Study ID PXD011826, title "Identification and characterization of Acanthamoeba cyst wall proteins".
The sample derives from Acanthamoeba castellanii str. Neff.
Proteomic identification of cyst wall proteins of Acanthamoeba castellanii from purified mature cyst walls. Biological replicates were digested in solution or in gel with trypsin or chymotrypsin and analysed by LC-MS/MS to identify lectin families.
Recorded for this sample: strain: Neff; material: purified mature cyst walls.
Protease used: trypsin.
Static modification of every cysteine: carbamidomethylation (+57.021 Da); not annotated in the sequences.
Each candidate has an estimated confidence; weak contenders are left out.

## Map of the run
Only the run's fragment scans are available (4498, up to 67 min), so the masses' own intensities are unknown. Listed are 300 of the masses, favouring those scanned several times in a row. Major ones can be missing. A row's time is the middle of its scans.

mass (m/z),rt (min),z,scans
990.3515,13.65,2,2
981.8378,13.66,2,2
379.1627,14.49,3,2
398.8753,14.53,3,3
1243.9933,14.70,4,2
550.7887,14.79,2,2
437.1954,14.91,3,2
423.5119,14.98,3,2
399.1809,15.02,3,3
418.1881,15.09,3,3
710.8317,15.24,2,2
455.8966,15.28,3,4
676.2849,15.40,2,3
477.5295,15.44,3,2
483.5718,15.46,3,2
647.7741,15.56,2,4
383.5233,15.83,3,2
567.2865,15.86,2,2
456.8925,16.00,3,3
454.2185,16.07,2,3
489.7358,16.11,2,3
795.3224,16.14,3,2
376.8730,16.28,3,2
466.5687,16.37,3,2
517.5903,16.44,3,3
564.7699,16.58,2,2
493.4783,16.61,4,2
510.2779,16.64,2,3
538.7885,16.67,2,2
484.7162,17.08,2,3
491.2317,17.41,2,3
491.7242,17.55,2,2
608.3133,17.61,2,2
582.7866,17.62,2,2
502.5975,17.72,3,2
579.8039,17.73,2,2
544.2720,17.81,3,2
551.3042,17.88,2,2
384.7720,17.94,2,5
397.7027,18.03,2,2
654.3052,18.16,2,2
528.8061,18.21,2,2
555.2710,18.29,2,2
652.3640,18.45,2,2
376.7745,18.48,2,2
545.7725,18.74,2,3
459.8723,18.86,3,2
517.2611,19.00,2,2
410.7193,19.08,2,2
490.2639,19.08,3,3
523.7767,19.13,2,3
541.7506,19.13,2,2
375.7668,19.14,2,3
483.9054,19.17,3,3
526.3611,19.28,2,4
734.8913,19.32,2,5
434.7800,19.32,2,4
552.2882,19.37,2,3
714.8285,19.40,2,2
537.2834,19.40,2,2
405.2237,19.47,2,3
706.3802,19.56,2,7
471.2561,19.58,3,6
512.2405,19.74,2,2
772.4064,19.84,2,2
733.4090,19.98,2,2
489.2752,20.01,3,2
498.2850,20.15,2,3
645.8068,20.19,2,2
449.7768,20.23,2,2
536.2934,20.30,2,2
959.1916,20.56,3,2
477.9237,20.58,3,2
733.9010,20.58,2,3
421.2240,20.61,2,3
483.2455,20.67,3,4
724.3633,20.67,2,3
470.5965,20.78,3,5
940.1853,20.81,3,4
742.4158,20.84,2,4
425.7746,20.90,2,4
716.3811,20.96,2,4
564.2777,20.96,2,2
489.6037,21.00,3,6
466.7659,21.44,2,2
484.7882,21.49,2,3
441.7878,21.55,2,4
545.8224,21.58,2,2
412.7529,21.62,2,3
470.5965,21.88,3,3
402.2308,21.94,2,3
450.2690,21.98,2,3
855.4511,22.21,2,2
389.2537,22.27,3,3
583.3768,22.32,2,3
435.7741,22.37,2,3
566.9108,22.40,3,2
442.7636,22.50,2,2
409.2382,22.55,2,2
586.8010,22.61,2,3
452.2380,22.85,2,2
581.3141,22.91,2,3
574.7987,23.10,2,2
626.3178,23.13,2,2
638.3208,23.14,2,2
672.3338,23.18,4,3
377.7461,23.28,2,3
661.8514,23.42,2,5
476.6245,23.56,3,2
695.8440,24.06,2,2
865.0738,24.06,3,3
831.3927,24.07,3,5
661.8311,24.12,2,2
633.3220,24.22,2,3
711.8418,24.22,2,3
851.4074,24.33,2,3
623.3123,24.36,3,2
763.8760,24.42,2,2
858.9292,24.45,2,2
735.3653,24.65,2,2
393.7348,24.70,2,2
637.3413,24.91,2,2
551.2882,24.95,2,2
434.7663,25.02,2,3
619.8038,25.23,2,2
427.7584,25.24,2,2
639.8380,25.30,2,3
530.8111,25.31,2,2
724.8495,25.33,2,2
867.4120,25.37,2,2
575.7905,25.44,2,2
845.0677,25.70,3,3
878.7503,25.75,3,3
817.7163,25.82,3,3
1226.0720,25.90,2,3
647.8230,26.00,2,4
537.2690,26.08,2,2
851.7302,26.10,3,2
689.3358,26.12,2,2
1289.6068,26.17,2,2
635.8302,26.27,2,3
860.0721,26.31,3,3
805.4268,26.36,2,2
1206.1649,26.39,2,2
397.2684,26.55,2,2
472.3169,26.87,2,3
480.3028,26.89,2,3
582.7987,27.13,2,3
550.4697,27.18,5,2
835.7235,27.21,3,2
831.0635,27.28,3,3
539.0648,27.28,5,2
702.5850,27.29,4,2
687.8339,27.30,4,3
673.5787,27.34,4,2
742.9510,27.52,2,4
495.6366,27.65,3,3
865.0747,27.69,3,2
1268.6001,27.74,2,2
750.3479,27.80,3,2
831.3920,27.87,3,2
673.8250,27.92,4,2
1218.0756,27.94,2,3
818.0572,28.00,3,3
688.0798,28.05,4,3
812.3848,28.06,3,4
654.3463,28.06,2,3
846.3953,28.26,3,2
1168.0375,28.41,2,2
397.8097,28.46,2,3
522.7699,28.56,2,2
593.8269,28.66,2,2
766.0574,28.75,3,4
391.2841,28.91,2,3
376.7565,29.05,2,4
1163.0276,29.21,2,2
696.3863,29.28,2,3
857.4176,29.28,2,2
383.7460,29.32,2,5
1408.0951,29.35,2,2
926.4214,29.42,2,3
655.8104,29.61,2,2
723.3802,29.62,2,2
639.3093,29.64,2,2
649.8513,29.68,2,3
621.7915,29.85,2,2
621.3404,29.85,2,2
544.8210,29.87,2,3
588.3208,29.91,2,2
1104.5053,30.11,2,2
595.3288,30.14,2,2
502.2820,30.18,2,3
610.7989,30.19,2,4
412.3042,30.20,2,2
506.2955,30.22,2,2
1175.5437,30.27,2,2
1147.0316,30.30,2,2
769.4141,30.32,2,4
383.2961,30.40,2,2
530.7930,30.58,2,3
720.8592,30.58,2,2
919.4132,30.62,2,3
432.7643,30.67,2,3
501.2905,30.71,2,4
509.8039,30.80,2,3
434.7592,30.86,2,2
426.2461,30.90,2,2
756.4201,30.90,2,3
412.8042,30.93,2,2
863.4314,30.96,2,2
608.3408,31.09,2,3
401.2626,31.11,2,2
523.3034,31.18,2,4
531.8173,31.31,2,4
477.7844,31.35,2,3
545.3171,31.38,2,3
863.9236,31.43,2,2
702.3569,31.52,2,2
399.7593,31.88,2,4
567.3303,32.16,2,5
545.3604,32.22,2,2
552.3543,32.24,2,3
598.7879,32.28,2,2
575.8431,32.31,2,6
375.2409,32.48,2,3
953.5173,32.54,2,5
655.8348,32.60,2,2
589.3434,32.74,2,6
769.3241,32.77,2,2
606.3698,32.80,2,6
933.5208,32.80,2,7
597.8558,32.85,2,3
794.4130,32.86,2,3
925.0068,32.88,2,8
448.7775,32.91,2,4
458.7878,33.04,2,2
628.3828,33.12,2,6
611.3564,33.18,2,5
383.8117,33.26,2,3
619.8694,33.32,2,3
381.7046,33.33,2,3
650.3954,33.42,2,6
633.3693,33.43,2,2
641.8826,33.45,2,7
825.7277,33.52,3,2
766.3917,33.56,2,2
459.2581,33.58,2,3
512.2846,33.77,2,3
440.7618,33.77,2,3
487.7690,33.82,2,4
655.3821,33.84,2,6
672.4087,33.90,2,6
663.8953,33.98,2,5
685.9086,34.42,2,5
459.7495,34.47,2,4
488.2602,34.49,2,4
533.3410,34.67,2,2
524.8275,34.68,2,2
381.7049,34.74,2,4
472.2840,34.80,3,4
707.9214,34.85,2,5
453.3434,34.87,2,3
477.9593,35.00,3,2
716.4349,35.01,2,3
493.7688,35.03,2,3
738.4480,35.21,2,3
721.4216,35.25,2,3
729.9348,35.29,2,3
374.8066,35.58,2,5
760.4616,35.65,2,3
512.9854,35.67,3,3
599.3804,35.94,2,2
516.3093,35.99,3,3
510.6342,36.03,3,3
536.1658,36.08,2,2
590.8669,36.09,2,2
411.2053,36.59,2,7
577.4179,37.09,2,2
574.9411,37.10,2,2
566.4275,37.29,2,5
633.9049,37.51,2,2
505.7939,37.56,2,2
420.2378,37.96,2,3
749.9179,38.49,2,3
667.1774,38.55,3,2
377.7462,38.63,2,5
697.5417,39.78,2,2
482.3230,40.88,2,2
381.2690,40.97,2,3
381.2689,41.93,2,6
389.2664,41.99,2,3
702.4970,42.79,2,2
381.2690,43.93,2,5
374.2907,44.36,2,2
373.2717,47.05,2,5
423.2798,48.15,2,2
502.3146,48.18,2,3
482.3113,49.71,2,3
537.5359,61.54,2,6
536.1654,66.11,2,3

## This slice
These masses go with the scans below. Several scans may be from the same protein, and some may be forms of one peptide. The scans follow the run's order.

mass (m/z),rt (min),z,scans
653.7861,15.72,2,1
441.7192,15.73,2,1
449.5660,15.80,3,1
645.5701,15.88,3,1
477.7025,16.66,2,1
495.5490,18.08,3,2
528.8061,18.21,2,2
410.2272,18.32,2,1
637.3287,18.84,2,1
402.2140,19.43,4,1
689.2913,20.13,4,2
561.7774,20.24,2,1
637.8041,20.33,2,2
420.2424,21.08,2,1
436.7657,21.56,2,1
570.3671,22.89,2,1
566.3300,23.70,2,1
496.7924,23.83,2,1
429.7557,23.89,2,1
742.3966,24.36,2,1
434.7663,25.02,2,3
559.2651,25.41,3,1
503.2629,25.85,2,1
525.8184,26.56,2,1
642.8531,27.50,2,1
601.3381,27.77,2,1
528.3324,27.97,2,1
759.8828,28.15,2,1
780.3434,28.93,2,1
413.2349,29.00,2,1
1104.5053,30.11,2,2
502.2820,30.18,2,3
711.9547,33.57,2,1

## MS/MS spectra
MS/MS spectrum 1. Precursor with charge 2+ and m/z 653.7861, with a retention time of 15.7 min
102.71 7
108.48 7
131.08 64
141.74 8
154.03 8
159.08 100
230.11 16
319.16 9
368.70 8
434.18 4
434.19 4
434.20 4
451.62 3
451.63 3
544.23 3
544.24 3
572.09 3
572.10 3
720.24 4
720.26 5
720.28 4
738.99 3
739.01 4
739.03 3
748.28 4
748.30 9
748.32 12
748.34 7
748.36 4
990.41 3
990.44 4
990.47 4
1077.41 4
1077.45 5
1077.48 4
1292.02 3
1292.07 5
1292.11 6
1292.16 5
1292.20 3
Assignments: y3 at 319.16, y4 at 434.19, y6 at 748.32, y9 at 990.44, y10 at 1077.45, b2 at 159.08, b3 at 230.11, y5-H2O at 544.23, a2 at 131.08
Likeliest peptide: SAASGGQWQDGN(deam)K
Match confidence: 0.80
Source protein: Carbohydrate binding domain CBM49 domain containing protein (ACA1_253500, L8HC82), if the peptide is right

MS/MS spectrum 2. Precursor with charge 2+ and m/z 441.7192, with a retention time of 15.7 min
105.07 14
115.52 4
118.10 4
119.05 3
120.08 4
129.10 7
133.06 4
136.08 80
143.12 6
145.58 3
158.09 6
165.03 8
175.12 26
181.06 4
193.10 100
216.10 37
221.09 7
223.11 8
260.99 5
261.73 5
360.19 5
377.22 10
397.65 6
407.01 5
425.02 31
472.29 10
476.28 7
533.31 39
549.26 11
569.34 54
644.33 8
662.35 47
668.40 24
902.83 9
Assignments: y1 at 175.12, y3 at 377.22, y4 at 476.28, y5 at 533.31, y6 at 662.35, b2 at 221.09, y1-NH3 at 158.09, y3-NH3 at 360.19, y6-H2O at 644.33, a2 at 193.10, immonium Y at 136.08
Likeliest peptide: GYEGVTTR
Match confidence: 0.99
Source protein: Ribosomal protein L3, putative (ACA1_264110, L8H1X4)

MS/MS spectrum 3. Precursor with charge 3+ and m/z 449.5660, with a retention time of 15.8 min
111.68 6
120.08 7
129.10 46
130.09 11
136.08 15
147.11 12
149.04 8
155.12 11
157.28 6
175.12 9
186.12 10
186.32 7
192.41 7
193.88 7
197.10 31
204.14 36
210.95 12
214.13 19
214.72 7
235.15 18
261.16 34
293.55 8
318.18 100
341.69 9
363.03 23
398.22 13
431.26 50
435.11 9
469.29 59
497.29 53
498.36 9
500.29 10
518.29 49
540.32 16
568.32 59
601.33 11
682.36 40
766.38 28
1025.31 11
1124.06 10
Assignments: y1 at 147.11, y2 at 204.14, y3 at 261.16, y4 at 318.18, y5 at 431.26, y6 at 518.29, b2 at 214.13, b4 at 398.22, b5 at 497.29, b6 at 568.32, b7 at 682.36, y1-H2O at 129.10, y1-NH3 at 130.09, y2-H2O at 186.12, y6-H2O at 500.29, y7-CH4SO at 601.33, b2-NH3 at 197.10, a5 at 469.29, a6 at 540.32
Likeliest peptide: GRPSVANM(ox)SLGGGK
Match confidence: 0.99
Source protein: Serine proteinase (ACA1_155550, L8H1H6)

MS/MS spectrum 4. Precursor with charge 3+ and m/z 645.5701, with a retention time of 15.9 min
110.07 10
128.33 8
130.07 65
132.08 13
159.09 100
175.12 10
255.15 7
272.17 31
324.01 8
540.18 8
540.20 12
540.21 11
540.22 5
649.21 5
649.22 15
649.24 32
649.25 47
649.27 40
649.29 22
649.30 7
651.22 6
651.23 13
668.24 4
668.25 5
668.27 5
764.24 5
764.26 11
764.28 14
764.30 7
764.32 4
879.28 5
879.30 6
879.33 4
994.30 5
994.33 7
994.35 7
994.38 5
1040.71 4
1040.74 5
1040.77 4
Assignments: y1 at 175.12, y2 at 272.17, y5 at 649.25, y6 at 764.28, y7 at 879.30, y8 at 994.33, b5 at 540.20, b6 at 668.25, y2-NH3 at 255.15, b6-NH3 at 651.23, immonium H at 110.07, immonium W at 159.09
Likeliest peptide: QCHGGQWSDDDGCCPR
Match confidence: 0.99
Source protein: a variant or close relative of Uncharacterized protein (ACA1_374130, L8GJH8)

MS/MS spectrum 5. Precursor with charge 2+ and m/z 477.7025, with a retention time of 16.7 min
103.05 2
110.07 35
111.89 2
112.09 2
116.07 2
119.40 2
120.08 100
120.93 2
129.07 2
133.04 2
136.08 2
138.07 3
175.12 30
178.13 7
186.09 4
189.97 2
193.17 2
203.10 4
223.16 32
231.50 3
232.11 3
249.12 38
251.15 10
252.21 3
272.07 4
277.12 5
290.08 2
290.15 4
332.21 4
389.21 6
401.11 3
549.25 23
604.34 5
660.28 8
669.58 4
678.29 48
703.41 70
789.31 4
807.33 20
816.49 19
Assignments: y1 at 175.12, y2 at 290.15, y3 at 389.21, y4 at 549.25, y5 at 678.29, y6 at 807.33, b2 at 277.12, y5-H2O at 660.28, y6-H2O at 789.31, a2 at 249.12, int EC-H2O at 272.07, int EC at 290.08, immonium R-NH3 at 112.09, immonium F at 120.08, immonium C(cam) at 133.04
Likeliest peptide: FEECVDR
Match confidence: 0.98
Source protein: Choice-of-anchor A domain-containing protein (ACA1_164810, L8GRM4)

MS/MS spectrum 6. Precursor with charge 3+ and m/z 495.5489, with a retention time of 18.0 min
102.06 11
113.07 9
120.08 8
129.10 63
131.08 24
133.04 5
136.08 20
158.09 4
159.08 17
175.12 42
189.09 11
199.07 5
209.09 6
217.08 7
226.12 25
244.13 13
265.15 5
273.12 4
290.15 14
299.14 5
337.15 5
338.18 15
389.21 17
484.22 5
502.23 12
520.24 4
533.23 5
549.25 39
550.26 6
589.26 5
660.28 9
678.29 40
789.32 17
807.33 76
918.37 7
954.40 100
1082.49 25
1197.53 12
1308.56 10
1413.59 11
Against scan 5, the neutral mass is about 530.23 Da heavier. Recurring here: that scan's y1, y2, y3, y4, y5 and y6.
Assignments: y1 at 175.12, y2 at 290.15, y3 at 389.21, y4 at 549.25, y5 at 678.29, y6 at 807.33, y7 at 954.40, y8 at 1082.49, y9 at 1197.53, y11 at 1413.59, b2 at 159.08, y1-NH3 at 158.09, y2-NH3 at 273.12, y5-H2O at 660.28, y6-H2O at 789.32, y8-NH3 2+ at 533.23, y10-H2O at 1308.56, a2 at 131.08, int SE-CO at 189.09, int SE-H2O at 199.07, int SE at 217.08, int DK at 244.13, int EDKF at 520.24, immonium E at 102.06, immonium F at 120.08, immonium C(cam) at 133.04
Likeliest peptide: ASEDKFEECVDR
Match confidence: 0.99
Source protein: Choice-of-anchor A domain-containing protein (ACA1_164810, L8GRM4)

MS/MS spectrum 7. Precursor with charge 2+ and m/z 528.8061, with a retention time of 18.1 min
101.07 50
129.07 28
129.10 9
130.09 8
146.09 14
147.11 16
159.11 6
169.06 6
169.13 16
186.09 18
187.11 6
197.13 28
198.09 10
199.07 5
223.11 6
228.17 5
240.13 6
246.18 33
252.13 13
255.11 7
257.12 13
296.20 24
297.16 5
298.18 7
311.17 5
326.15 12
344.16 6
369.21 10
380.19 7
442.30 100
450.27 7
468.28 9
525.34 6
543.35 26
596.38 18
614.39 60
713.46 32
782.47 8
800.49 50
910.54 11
Assignments: y1 at 147.11, y2 at 246.18, y7 at 713.46, y8 at 800.49, b2 at 129.07, b4 at 257.12, b5 at 344.16, y1-H2O at 129.10, y1-NH3 at 130.09, y2-H2O at 228.17, y8-H2O at 782.47, y10-H2O at 910.54, b5-H2O at 326.15, int TVP at 298.18, int TVPA at 369.21
Likeliest peptide: GAAGSTVPAVVK
Match confidence: 0.70
Could also be: GAGASTVPAVVK (prob. 0.10)
Source protein: Uncharacterized protein (ACA1_145900, L8GDY5), if the peptide is right

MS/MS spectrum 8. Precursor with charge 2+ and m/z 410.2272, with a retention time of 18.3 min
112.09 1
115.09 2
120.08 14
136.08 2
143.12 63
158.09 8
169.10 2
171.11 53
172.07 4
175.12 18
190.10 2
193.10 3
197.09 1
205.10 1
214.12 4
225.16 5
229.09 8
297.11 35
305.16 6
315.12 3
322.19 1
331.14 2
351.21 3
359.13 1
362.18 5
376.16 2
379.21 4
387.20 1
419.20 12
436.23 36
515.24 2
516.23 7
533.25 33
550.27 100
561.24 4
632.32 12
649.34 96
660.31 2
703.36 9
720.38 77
Assignments: y1 at 175.12, y2 at 322.19, y3 at 379.21, y4 at 436.23, y5 at 550.27, y6 at 649.34, y7 at 720.38, b2 at 171.11, y1-NH3 at 158.09, y2-NH3 at 305.16, y3-NH3 at 362.18, y4-NH3 at 419.20, y5-NH3 at 533.25, y6-NH3 at 632.32, a2 at 143.12, int NG at 172.07, int GF at 205.10, int VN at 214.12, int NGG at 229.09, int NGGF at 376.16, immonium R-NH3 at 112.09, immonium F at 120.08
Likeliest peptide: VAVNGGFR
Match confidence: 0.99
Source protein: Choice-of-anchor A domain-containing protein (ACA1_164810, L8GRM4)

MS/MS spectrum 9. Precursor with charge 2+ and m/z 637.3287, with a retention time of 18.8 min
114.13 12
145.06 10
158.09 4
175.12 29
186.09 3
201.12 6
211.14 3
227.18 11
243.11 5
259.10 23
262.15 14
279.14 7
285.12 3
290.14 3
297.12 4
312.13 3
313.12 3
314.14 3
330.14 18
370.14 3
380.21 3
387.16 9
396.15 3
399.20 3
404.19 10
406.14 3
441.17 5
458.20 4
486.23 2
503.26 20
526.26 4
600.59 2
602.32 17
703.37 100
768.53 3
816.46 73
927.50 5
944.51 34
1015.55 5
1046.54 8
Assignments: y1 at 175.12, y2 at 290.14, y3 at 404.19, y4 at 503.26, y5 at 602.32, y6 at 703.37, y7 at 816.46, y8 at 944.51, y9 at 1015.55, b2 at 145.06, b3 at 259.10, b4 at 330.14, b5 at 458.20, y1-NH3 at 158.09, y3-NH3 at 387.16, y4-NH3 at 486.23, y8-NH3 at 927.50, b4-H2O at 312.13, b4-NH3 at 313.12, b5-NH3 at 441.17, int NA at 186.09, int TV at 201.12, int GNA at 243.11, int NAQ at 314.14
Likeliest peptide: SGNAQITVVNDR
Match confidence: 0.99
Source protein: Alpha-mannosidase (ACA1_057940, L8GX61)

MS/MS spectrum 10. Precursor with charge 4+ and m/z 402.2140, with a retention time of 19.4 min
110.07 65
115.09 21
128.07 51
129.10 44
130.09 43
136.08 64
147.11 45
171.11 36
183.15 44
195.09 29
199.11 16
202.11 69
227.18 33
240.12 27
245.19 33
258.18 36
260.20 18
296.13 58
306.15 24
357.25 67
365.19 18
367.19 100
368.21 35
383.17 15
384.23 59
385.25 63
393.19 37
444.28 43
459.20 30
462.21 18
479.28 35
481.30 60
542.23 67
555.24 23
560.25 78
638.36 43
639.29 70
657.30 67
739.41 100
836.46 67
Assignments: y1 at 147.11, y2 at 260.20, y3 at 357.25, y4 at 444.28, y6 at 638.36, y7 at 739.41, y8 at 836.46, b3 at 296.13, b4 at 459.20, b5 at 560.25, b6 at 657.30, y1-H2O at 129.10, y1-NH3 at 130.09, b5-H2O at 542.23, b6-H2O at 639.29, int TP-CO at 171.11, int GH at 195.09, int TP at 199.11, int TGHS at 383.17, int PTGH at 393.19, immonium H at 110.07, immonium Y at 136.08
Likeliest peptide: TGHYTPIPTGHSPLK
Match confidence: 0.99
Source protein: rRNA pseudouridine synthase, putative (ACA1_075290, L8HFL4)

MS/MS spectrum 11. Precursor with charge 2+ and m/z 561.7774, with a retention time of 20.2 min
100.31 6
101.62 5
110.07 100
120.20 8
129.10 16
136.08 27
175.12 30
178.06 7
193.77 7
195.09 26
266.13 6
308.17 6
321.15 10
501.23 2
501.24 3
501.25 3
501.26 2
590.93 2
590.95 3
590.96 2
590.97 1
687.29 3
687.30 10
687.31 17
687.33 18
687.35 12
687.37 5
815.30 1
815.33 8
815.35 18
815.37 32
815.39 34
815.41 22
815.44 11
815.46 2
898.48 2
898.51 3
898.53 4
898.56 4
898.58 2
Assignments: y1 at 175.12, y3 at 501.24, y4 at 687.33, y5 at 815.39, b3 at 308.17, y2-NH3 at 321.15, int GH at 195.09, int HQ at 266.13, immonium H at 110.07, immonium Y at 136.08
Likeliest peptide: IGHQWYYR
Match confidence: 0.90
Source protein: Uncharacterized protein (ACA1_374130, L8GJH8)

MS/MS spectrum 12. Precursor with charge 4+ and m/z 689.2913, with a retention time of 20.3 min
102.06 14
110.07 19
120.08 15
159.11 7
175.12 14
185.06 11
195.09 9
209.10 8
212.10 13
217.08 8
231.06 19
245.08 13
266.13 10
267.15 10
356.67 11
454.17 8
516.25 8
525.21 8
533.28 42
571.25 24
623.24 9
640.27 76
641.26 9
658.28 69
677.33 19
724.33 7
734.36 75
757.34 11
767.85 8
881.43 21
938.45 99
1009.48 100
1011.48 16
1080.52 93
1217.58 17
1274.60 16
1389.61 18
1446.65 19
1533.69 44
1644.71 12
Assignments: none made
Likeliest peptide: not identified

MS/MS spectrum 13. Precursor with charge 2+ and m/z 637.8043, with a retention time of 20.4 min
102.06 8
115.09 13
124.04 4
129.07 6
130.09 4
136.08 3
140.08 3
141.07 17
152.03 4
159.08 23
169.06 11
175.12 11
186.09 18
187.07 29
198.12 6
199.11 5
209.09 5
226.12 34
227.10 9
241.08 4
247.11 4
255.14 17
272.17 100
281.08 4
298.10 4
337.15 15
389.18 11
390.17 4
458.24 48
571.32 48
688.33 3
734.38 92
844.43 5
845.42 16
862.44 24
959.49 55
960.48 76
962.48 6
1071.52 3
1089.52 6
Assignments: y1 at 175.12, y2 at 272.17, y4 at 458.24, y5 at 571.32, y6 at 734.38, y7 at 862.44, y8 at 959.49, b2 at 187.07, y2-NH3 at 255.14, y7-H2O at 844.43, y7-NH3 at 845.42, y9-NH3 at 1071.52, b2-H2O at 169.06, b3-H2O at 298.10, a2 at 159.08, int PQ-CO at 198.12, int EP-CO at 199.11, int EP-H2O at 209.09, int PQ at 226.12, int EP at 227.10, int PQY at 389.18, int PQYLGE at 688.33, immonium E at 102.06, immonium Y at 136.08
Likeliest peptide: GEEPQYLGEPR
Match confidence: 0.99
Source protein: Twinarginine translocation pathway protein, putative (ACA1_068450, L8HFQ2)

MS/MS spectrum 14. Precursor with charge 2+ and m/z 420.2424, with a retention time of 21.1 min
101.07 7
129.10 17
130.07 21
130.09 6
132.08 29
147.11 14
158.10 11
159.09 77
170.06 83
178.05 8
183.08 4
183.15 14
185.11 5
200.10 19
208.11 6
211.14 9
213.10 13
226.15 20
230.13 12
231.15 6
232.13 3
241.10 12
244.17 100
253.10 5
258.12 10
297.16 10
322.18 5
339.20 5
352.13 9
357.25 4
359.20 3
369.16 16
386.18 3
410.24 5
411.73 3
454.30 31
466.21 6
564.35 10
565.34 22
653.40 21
Assignments: y1 at 147.11, y2 at 244.17, y3 at 357.25, y4 at 454.30, y6 at 653.40, b2 at 258.12, b3 at 386.18, y1-H2O at 129.10, y1-NH3 at 130.09, y2-H2O at 226.15, y5-NH3 at 565.34, b3-NH3 at 369.16, b4-NH3 at 466.21, a2 at 230.13, p-NH3 2+ at 411.73, int PL-CO at 183.15, int AQ at 200.10, int PL at 211.14, int AQP at 297.16, int QPL at 339.20, int AQPL at 410.24, immonium W at 159.09
Likeliest peptide: WAQPLPK
Match confidence: 0.99
Source protein: Twinarginine translocation pathway protein, putative (ACA1_068450, L8HFQ2)

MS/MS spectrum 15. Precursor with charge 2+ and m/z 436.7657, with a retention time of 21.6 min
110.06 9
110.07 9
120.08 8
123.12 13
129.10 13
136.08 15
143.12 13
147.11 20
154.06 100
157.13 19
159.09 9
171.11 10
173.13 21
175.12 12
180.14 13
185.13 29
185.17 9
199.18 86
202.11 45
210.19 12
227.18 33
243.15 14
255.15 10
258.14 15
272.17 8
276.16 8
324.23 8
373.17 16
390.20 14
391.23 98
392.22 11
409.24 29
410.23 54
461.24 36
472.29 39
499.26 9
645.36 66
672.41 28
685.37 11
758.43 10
Assignments: y1 at 147.11, y2 at 276.16, y3 at 390.20, y4 at 461.24, y6 at 645.36, b2 at 227.18, y1-H2O at 129.10, y2-H2O at 258.14, y3-NH3 at 373.17, a2 at 199.18
Likeliest peptide: ILALANEK at M+1
Match confidence: 0.99
Source protein: RNA helicase (ACA1_349660, L8GJC9)

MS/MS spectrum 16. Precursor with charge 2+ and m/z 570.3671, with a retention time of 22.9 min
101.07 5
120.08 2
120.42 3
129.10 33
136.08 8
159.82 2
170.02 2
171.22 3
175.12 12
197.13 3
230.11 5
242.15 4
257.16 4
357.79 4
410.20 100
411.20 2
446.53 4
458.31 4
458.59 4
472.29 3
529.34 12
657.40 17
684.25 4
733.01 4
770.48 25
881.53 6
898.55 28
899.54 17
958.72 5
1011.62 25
Assignments: y1 at 175.12, y4 at 458.31, y6 at 657.40, y7 at 770.48, y9 at 1011.62, b2 at 257.16, immonium Q at 101.07
Likeliest peptide: KQLLAQLLGR
Match confidence: 0.99
Source protein: Diaphanous FH3 Domaincontaining protein (ACA1_219730, L8GQR6)

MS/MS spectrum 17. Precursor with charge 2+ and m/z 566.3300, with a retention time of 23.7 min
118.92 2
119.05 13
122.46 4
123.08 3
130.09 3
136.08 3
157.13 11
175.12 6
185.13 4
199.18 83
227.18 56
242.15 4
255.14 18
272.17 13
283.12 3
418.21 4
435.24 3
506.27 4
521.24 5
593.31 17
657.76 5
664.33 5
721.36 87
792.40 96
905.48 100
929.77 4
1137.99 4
Assignments: y1 at 175.12, y2 at 272.17, y3 at 435.24, y4 at 506.27, y5 at 593.31, y6 at 664.33, y7 at 721.36, y8 at 792.40, y9 at 905.48, b2 at 227.18, y2-NH3 at 255.14, y3-NH3 at 418.21, a2 at 199.18, int IA-CO at 157.13, int IA at 185.13, int IAG at 242.15, immonium Y at 136.08
Likeliest peptide: IIIAGASAYPR
Match confidence: 0.99
Source protein: Serine hydroxymethyltransferase (ACA1_036340, L8HBL5)

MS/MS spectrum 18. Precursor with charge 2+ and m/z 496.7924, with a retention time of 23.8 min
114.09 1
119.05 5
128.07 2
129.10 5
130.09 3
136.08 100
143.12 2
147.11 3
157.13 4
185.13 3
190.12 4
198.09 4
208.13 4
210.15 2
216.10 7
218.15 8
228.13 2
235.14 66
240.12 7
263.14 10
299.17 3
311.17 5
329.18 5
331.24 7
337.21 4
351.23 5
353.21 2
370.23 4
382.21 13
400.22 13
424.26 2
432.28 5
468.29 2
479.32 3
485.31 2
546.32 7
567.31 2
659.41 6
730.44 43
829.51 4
Assignments: y1 at 147.11, y2 at 218.15, y3 at 331.24, y4 at 432.28, y5 at 546.32, y6 at 659.41, y7 at 730.44, y8 at 829.51, b2 at 263.14, y1-H2O at 129.10, y1-NH3 at 130.09, y4-NH3 2+ at 208.13, a2 at 235.14, int AL-CO at 157.13, int AL at 185.13, int NT-H2O at 198.09, int NT at 216.10, int LN at 228.13, int ALN at 299.17, int LNT-H2O at 311.17, int LNT at 329.18, int ALNT at 400.22, immonium Y at 136.08
Likeliest peptide: YVALNTLAK
Match confidence: 0.99
Source protein: AP-1 complex subunit gamma (ACA1_138990, L8GMK5)

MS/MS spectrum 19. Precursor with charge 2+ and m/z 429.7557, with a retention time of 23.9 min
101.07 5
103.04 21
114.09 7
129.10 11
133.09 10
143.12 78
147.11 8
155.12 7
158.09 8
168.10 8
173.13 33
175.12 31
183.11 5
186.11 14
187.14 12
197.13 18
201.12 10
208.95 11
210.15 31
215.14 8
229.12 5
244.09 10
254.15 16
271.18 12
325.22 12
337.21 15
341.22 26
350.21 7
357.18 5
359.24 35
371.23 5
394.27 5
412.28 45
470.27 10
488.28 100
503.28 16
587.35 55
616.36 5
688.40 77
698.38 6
Assignments: y1 at 175.12, y3 at 359.24, y4 at 488.28, y5 at 587.35, y6 at 688.40, b4 at 371.23, y1-NH3 at 158.09, y2-NH3 at 271.18, y4-H2O at 470.27, b3-H2O at 254.15, a2 at 143.12, int TV-CO at 173.13, int TV-H2O at 183.11, int LT-CO at 187.14, int LT-H2O at 197.13, int TV at 201.12, int LT at 215.14, int VE at 229.12
Likeliest peptide: GLTVEALR
Match confidence: 0.99
Source protein: glutamate--tRNA ligase (ACA1_132360, L8GWR8)

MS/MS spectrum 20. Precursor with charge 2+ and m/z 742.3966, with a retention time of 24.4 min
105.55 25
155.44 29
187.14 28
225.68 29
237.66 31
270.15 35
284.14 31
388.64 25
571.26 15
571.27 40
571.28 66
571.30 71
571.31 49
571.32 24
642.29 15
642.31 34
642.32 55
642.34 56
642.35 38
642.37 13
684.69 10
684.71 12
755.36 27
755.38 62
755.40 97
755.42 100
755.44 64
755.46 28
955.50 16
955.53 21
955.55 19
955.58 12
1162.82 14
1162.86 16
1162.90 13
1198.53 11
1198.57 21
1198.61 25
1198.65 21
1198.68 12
Assignments: y5 at 571.30, y6 at 642.34, y7 at 755.42, y9 at 955.53, y11 2+ at 571.31, y12 at 1198.61
Likeliest peptide: ATLGADTVLAGPQNR
Match confidence: 0.80
Source protein: Bacterial transferase hexapeptide (Three repeats) repeatcontaining protein (ACA1_269760, L8H218), if the peptide is right

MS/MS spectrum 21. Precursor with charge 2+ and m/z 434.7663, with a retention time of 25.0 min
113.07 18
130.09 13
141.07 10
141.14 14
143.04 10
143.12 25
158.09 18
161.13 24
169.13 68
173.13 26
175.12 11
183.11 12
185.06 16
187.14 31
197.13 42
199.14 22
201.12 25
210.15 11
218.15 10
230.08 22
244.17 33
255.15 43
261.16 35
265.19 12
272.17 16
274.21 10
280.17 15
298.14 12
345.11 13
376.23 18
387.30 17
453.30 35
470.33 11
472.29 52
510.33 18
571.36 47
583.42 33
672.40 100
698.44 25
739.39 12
Assignments: y1 at 175.12, y2 at 272.17, y4 at 472.29, y1-NH3 at 158.09, y2-NH3 at 255.15
Likeliest peptide: (ac)-QLLSLPR
Match confidence: 0.90
Source protein: F-box domain containing protein (ACA1_366140, L8GMM3)

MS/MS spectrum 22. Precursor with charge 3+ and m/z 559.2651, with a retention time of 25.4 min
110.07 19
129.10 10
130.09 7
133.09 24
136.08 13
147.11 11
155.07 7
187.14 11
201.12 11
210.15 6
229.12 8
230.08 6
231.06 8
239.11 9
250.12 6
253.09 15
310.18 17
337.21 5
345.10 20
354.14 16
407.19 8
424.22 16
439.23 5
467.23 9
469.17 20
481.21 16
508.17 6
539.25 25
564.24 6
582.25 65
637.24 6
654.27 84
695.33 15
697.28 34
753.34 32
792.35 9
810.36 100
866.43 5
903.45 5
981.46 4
Assignments: y1 at 147.11, y2 at 310.18, y3 at 424.22, y4 at 539.25, y5 at 654.27, y6 at 753.34, y7 at 866.43, y8 at 981.46, b2 at 229.12, b4 at 467.23, b5 at 582.25, b6 at 695.33, b7 at 810.36, y1-H2O at 129.10, y1-NH3 at 130.09, y3-NH3 at 407.19, y5-NH3 at 637.24, b5-H2O at 564.24, b7-H2O at 792.35, a2 at 201.12, a4 at 439.23, int DN at 230.08, int DD at 231.06, int TH at 239.11, int HD at 253.09, int DDN at 345.10, int DTH at 354.14, int DTHD at 469.17, int HDID at 481.21, int DDNY at 508.17, immonium H at 110.07, immonium Y at 136.08
Likeliest peptide: IDTHDIDLVDDNYK
Match confidence: 0.99
Source protein: Serine proteinase (ACA1_155550, L8H1H6)

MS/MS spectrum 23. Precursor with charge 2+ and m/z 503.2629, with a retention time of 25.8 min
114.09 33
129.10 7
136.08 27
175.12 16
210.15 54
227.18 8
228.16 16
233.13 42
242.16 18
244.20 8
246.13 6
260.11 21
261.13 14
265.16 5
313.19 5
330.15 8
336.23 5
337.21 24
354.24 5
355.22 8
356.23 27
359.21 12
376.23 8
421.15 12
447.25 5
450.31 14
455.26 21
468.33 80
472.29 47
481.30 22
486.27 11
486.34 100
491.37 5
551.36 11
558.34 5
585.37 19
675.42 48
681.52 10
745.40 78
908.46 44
Assignments: y1 at 175.12, y4 at 472.29, y5 at 585.37, y6 at 745.40, y7 at 908.46, b2 at 261.13, b3 at 421.15, y4-NH3 at 455.26, a2 at 233.13, immonium Y at 136.08
Likeliest peptide: PYCIPSLR
Match confidence: 0.99
Source protein: Twinarginine translocation pathway protein, putative (ACA1_068450, L8HFQ2)

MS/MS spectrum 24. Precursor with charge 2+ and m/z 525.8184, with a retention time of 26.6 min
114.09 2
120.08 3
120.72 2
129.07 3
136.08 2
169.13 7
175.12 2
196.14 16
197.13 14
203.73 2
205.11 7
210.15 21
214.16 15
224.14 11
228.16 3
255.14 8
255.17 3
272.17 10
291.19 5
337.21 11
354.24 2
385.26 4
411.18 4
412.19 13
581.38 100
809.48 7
Assignments: y1 at 175.12, y2 at 272.17, y3 at 385.26, y5 at 581.38, y5 2+ at 291.19, y7 at 809.48, y2-NH3 at 255.14, b2-H2O at 224.14, a2 at 214.16, int PV-CO at 169.13, int PV at 197.13
Likeliest peptide: QIIDPVIPR
Match confidence: 0.99
Source protein: glutamate--tRNA ligase (ACA1_132360, L8GWR8)

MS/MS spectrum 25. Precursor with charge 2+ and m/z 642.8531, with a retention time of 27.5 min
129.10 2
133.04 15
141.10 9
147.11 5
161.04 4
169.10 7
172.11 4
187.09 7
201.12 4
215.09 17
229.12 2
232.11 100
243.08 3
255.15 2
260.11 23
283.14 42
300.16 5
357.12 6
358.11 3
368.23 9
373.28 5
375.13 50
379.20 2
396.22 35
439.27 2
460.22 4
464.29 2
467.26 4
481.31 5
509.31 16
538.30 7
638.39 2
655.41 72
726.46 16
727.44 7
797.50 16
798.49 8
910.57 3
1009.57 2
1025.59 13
Assignments: y1 at 147.11, y3 at 373.28, y6 at 655.41, y7 at 726.46, y8 at 797.50, y9 at 910.57, y10 at 1025.59, b2 at 260.11, b3 at 375.13, y1-H2O at 129.10, y6-NH3 at 638.39, b3-H2O at 357.12, a1 at 133.04, a2 at 232.11, int AP-CO at 141.10, int AP at 169.10, int DI-CO at 201.12, int DI at 229.12, int PGQ at 283.14, int DIA at 300.16, int PGQL at 396.22, int PGQLI at 509.31
Likeliest peptide: CVDIAAPGQLIK
Match confidence: 0.99
Source protein: Serine proteinase (ACA1_155550, L8H1H6)

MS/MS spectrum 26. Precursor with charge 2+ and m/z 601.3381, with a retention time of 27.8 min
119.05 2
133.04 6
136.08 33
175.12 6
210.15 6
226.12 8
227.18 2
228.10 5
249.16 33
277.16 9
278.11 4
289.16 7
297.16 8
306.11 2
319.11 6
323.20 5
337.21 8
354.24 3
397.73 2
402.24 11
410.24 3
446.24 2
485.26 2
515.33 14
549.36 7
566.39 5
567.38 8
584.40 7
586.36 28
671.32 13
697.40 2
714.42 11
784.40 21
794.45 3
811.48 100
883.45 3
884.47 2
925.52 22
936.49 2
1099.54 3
Assignments: y1 at 175.12, y3 at 289.16, y4 at 402.24, y5 at 515.33, y6 at 586.36, y7 at 714.42, y8 at 811.48, y9 at 925.52, b2 at 277.16, y7-NH3 at 697.40, y8-NH3 at 794.45, y8-NH3 2+ at 397.73, a2 at 249.16, int PQ at 226.12, int IL at 227.18, int YN at 278.11, int PQA at 297.16, int PQAI at 410.24, immonium Y at 136.08
Likeliest peptide: LYNPQAILGGR
Match confidence: 0.99
Source protein: Uncharacterized protein (ACA1_145900, L8GDY5)

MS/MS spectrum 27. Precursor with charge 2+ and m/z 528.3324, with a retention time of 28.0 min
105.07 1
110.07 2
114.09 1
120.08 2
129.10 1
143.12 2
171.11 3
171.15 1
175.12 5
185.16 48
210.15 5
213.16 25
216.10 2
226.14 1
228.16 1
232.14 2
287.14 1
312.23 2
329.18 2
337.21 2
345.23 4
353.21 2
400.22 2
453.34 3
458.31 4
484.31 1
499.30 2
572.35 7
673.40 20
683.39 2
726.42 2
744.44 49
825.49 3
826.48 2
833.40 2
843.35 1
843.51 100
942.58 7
Assignments: y1 at 175.12, y2 at 232.14, y3 at 345.23, y4 at 458.31, y5 at 572.35, y6 at 673.40, y7 at 744.44, y8 at 843.51, y9 at 942.58, b2 at 213.16, b3 at 312.23, b5 at 484.31, y7-H2O at 726.42, y8-H2O at 825.49, y8-NH3 at 826.48, a2 at 185.16, int VA-CO at 143.12, int VA at 171.11, int TN at 216.10, int ATN at 287.14, int TNL at 329.18, int ATNL at 400.22
Likeliest peptide: IVVATNLLGR
Match confidence: 0.99
Source protein: RNA helicase (ACA1_349660, L8GJC9)

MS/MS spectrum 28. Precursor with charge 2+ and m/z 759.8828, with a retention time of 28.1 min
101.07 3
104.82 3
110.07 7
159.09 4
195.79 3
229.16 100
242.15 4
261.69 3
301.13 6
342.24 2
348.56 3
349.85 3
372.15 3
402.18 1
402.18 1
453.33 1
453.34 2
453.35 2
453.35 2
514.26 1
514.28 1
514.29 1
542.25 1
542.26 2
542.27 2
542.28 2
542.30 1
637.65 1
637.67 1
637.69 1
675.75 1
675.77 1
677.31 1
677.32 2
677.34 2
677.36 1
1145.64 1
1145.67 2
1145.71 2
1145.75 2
Assignments: y2 at 229.16, y3 at 342.24, b2 at 242.15, b4 at 542.27, a4 at 514.28, int YH at 301.13, int NEQ at 372.15, int HYT at 402.18, immonium Q at 101.07, immonium H at 110.07
Likeliest peptide: IQYHYTNEQLPL
Match confidence: 0.35
Source protein: Twinarginine translocation pathway protein, putative (ACA1_068450, L8HFQ2), if the peptide is right

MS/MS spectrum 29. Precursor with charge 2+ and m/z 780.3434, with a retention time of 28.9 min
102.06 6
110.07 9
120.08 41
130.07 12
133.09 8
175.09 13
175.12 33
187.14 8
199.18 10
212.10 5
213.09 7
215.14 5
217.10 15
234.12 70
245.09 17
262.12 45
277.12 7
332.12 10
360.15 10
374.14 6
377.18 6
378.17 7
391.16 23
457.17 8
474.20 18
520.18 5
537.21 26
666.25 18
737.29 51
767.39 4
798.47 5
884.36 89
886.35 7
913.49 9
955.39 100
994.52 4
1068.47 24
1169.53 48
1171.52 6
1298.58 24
Assignments: y1 at 175.12, y3 at 377.18, y4 at 537.21, y5 at 666.25, y6 at 737.29, y7 at 884.36, y8 at 955.39, y9 at 1068.47, y10 at 1169.53, y11 at 1298.58, b2 at 262.12, b3 at 391.16, y3-NH3 at 360.15, y4-NH3 at 520.18, b2-NH3 at 245.09, b3-NH3 at 374.14, b4-H2O at 474.20, a2 at 234.12, int TL-CO at 187.14, int TL at 215.14, int FE at 277.12, int FET at 378.17, immonium E at 102.06, immonium F at 120.08
Likeliest peptide: NFETLAFAECSDR
Match confidence: 0.75

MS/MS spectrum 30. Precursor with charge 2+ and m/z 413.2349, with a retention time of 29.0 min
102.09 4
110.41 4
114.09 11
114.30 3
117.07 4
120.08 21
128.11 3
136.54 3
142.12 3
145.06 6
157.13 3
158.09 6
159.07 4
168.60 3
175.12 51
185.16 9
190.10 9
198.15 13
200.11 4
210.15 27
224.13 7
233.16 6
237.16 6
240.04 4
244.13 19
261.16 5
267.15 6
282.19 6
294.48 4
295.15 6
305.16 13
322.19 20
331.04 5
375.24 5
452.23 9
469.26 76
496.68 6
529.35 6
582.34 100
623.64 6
Assignments: y1 at 175.12, y2 at 322.19, y3 at 469.26, y4 at 582.34, b2 at 145.06, b3 at 244.13, y1-NH3 at 158.09, y2-NH3 at 305.16, y3-NH3 at 452.23, a2 at 117.07, int IF-CO at 233.16, int IF at 261.16, int FF-CO at 267.15, int FF at 295.15, immonium F at 120.08
Likeliest peptide: SGVIFFR
Match confidence: 0.98
Source protein: Serine hydroxymethyltransferase (ACA1_036340, L8HBL5)

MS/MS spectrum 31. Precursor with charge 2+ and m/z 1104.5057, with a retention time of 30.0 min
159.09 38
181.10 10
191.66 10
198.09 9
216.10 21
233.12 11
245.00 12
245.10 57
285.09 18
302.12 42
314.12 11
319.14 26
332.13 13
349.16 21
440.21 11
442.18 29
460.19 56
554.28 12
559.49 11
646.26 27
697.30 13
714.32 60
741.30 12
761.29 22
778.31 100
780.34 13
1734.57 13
Assignments: none made
Likeliest peptide: none found

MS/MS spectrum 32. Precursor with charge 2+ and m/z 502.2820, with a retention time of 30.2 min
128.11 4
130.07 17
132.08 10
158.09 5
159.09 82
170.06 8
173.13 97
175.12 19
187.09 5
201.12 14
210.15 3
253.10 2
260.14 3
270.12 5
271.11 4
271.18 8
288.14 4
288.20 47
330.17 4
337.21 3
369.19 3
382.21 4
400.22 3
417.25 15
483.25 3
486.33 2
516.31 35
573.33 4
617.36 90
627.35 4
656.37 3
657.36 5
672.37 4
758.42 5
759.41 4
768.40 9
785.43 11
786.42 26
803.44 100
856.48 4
Assignments: y1 at 175.12, y2 at 288.20, y3 at 417.25, y4 at 516.31, y5 at 617.36, y6 at 803.44, b2 at 201.12, y1-NH3 at 158.09, y2-NH3 at 271.18, y3-NH3 at 400.22, y6-H2O at 785.43, b3-H2O at 369.19, a2 at 173.13, int WT-CO at 260.14, int WT-H2O at 270.12, int WT at 288.14, int TVE at 330.17, immonium W at 159.09
Likeliest peptide: SLWTVEIR
Match confidence: 0.99
Source protein: Carbohydrate binding domain cbm49 protein (ACA1_377670, L8GSU2)

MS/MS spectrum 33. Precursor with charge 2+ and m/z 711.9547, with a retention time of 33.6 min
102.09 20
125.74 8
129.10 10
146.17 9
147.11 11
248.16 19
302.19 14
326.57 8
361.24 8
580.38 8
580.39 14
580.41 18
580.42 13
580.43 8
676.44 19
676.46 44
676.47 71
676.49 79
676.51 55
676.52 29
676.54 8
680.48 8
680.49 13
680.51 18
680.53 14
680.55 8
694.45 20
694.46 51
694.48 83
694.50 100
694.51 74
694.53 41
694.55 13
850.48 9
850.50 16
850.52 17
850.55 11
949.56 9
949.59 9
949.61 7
Assignments: y1 at 147.11, y2 at 248.16, y3 at 361.24, b7 at 850.52, b8 at 949.59, y1-H2O at 129.10
Likeliest peptide: RIIQPLEVLLTK
Match confidence: 0.90
Source protein: rRNA pseudouridine synthase, putative (ACA1_075290, L8HFL4)

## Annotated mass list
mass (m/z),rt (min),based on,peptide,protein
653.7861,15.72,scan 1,SAASGGQWQDGN(deam)K (uncertain),"Carbohydrate binding domain CBM49 domain containing protein (L8HC82), if the peptide is right"
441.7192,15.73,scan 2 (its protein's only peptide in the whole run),GYEGVTTR,"Ribosomal protein L3, putative (L8H1X4) (rests on one peptide)"
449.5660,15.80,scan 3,GRPSVANM(ox)SLGGGK,Serine proteinase (L8H1H6)
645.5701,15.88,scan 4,QCHGGQWSDDDGCCPR,a variant or close relative of Uncharacterized protein (L8GJH8)
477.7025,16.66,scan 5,FEECVDR,Choice-of-anchor A domain-containing protein (L8GRM4)
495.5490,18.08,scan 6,ASEDKFEECVDR,Choice-of-anchor A domain-containing protein (L8GRM4)
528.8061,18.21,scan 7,GAAGSTVPAVVK (uncertain),"Uncharacterized protein (L8GDY5), if the peptide is right"
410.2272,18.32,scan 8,VAVNGGFR,Choice-of-anchor A domain-containing protein (L8GRM4)
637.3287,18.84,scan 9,SGNAQITVVNDR,Alpha-mannosidase (L8GX61)
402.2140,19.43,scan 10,TGHYTPIPTGHSPLK,"rRNA pseudouridine synthase, putative (L8HFL4)"
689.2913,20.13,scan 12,unlabelled,-
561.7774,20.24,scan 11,IGHQWYYR,Uncharacterized protein (L8GJH8)
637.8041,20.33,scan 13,GEEPQYLGEPR,"Twinarginine translocation pathway protein, putative (L8HFQ2)"
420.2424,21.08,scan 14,WAQPLPK,"Twinarginine translocation pathway protein, putative (L8HFQ2)"
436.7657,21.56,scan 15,ILALANEK at M+1,RNA helicase (L8GJC9)
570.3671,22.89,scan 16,KQLLAQLLGR,Diaphanous FH3 Domaincontaining protein (L8GQR6)
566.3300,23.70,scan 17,IIIAGASAYPR,Serine hydroxymethyltransferase (L8HBL5)
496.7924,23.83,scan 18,YVALNTLAK,AP-1 complex subunit gamma (L8GMK5)
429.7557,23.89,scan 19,GLTVEALR,glutamate--tRNA ligase (L8GWR8)
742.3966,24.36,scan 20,ATLGADTVLAGPQNR (uncertain),"Bacterial transferase hexapeptide (Three repeats) repeatcontaining protein (L8H218), if the peptide is right"
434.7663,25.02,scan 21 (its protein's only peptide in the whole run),(ac)-QLLSLPR,F-box domain containing protein (L8GMM3) (rests on one peptide)
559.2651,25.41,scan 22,IDTHDIDLVDDNYK,Serine proteinase (L8H1H6)
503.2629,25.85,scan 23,PYCIPSLR,"Twinarginine translocation pathway protein, putative (L8HFQ2)"
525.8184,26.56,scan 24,QIIDPVIPR,glutamate--tRNA ligase (L8GWR8)
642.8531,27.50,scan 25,CVDIAAPGQLIK,Serine proteinase (L8H1H6)
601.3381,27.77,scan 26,LYNPQAILGGR,Uncharacterized protein (L8GDY5)
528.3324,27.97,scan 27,IVVATNLLGR,RNA helicase (L8GJC9)
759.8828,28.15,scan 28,IQYHYTNEQLPL (only a guess),"Twinarginine translocation pathway protein, putative (L8HFQ2), if the peptide is right"
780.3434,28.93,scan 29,NFETLAFAECSDR (uncertain),-
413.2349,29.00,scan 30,SGVIFFR,Serine hydroxymethyltransferase (L8HBL5)
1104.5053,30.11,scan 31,unlabelled,-
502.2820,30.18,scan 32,SLWTVEIR,Carbohydrate binding domain cbm49 protein (L8GSU2)
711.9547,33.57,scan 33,RIIQPLEVLLTK,"rRNA pseudouridine synthase, putative (L8HFL4)"

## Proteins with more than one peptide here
- Scans 3, 22 and 25: 3 peptides of Serine proteinase (ACA1_155550, L8H1H6). These scans cover residues 78-91, 191-204 and 273-284 of its 367 residues.
- Scans 4 and 11: 2 peptides of Uncharacterized protein (ACA1_374130, L8GJH8) or of its close relatives.
- Scans 5, 6 and 8: 3 peptides of Choice-of-anchor A domain-containing protein (ACA1_164810, L8GRM4). These scans cover residues 150-161 and 315-322 of its 532 residues.
- Scans 10 and 33: 2 peptides of rRNA pseudouridine synthase, putative (ACA1_075290, L8HFL4). These scans cover residues 73-87 and 293-304 of its 523 residues.
- Scans 13, 14 and 23: 3 peptides of Twinarginine translocation pathway protein, putative (ACA1_068450, L8HFQ2). These scans cover residues 34-40, 361-368 and 468-478 of its 588 residues. Scan 28 may belong here too.
- Scans 15 and 27: 2 peptides of RNA helicase (ACA1_349660, L8GJC9). These scans cover residues 178-185 and 342-351 of its 464 residues.
- Scans 17 and 30: 2 peptides of Serine hydroxymethyltransferase (ACA1_036340, L8HBL5). These scans cover residues 210-220 and 277-283 of its 490 residues.
- Scans 19 and 24: 2 peptides of glutamate--tRNA ligase (ACA1_132360, L8GWR8). These scans cover residues 486-493 and 519-527 of its 755 residues.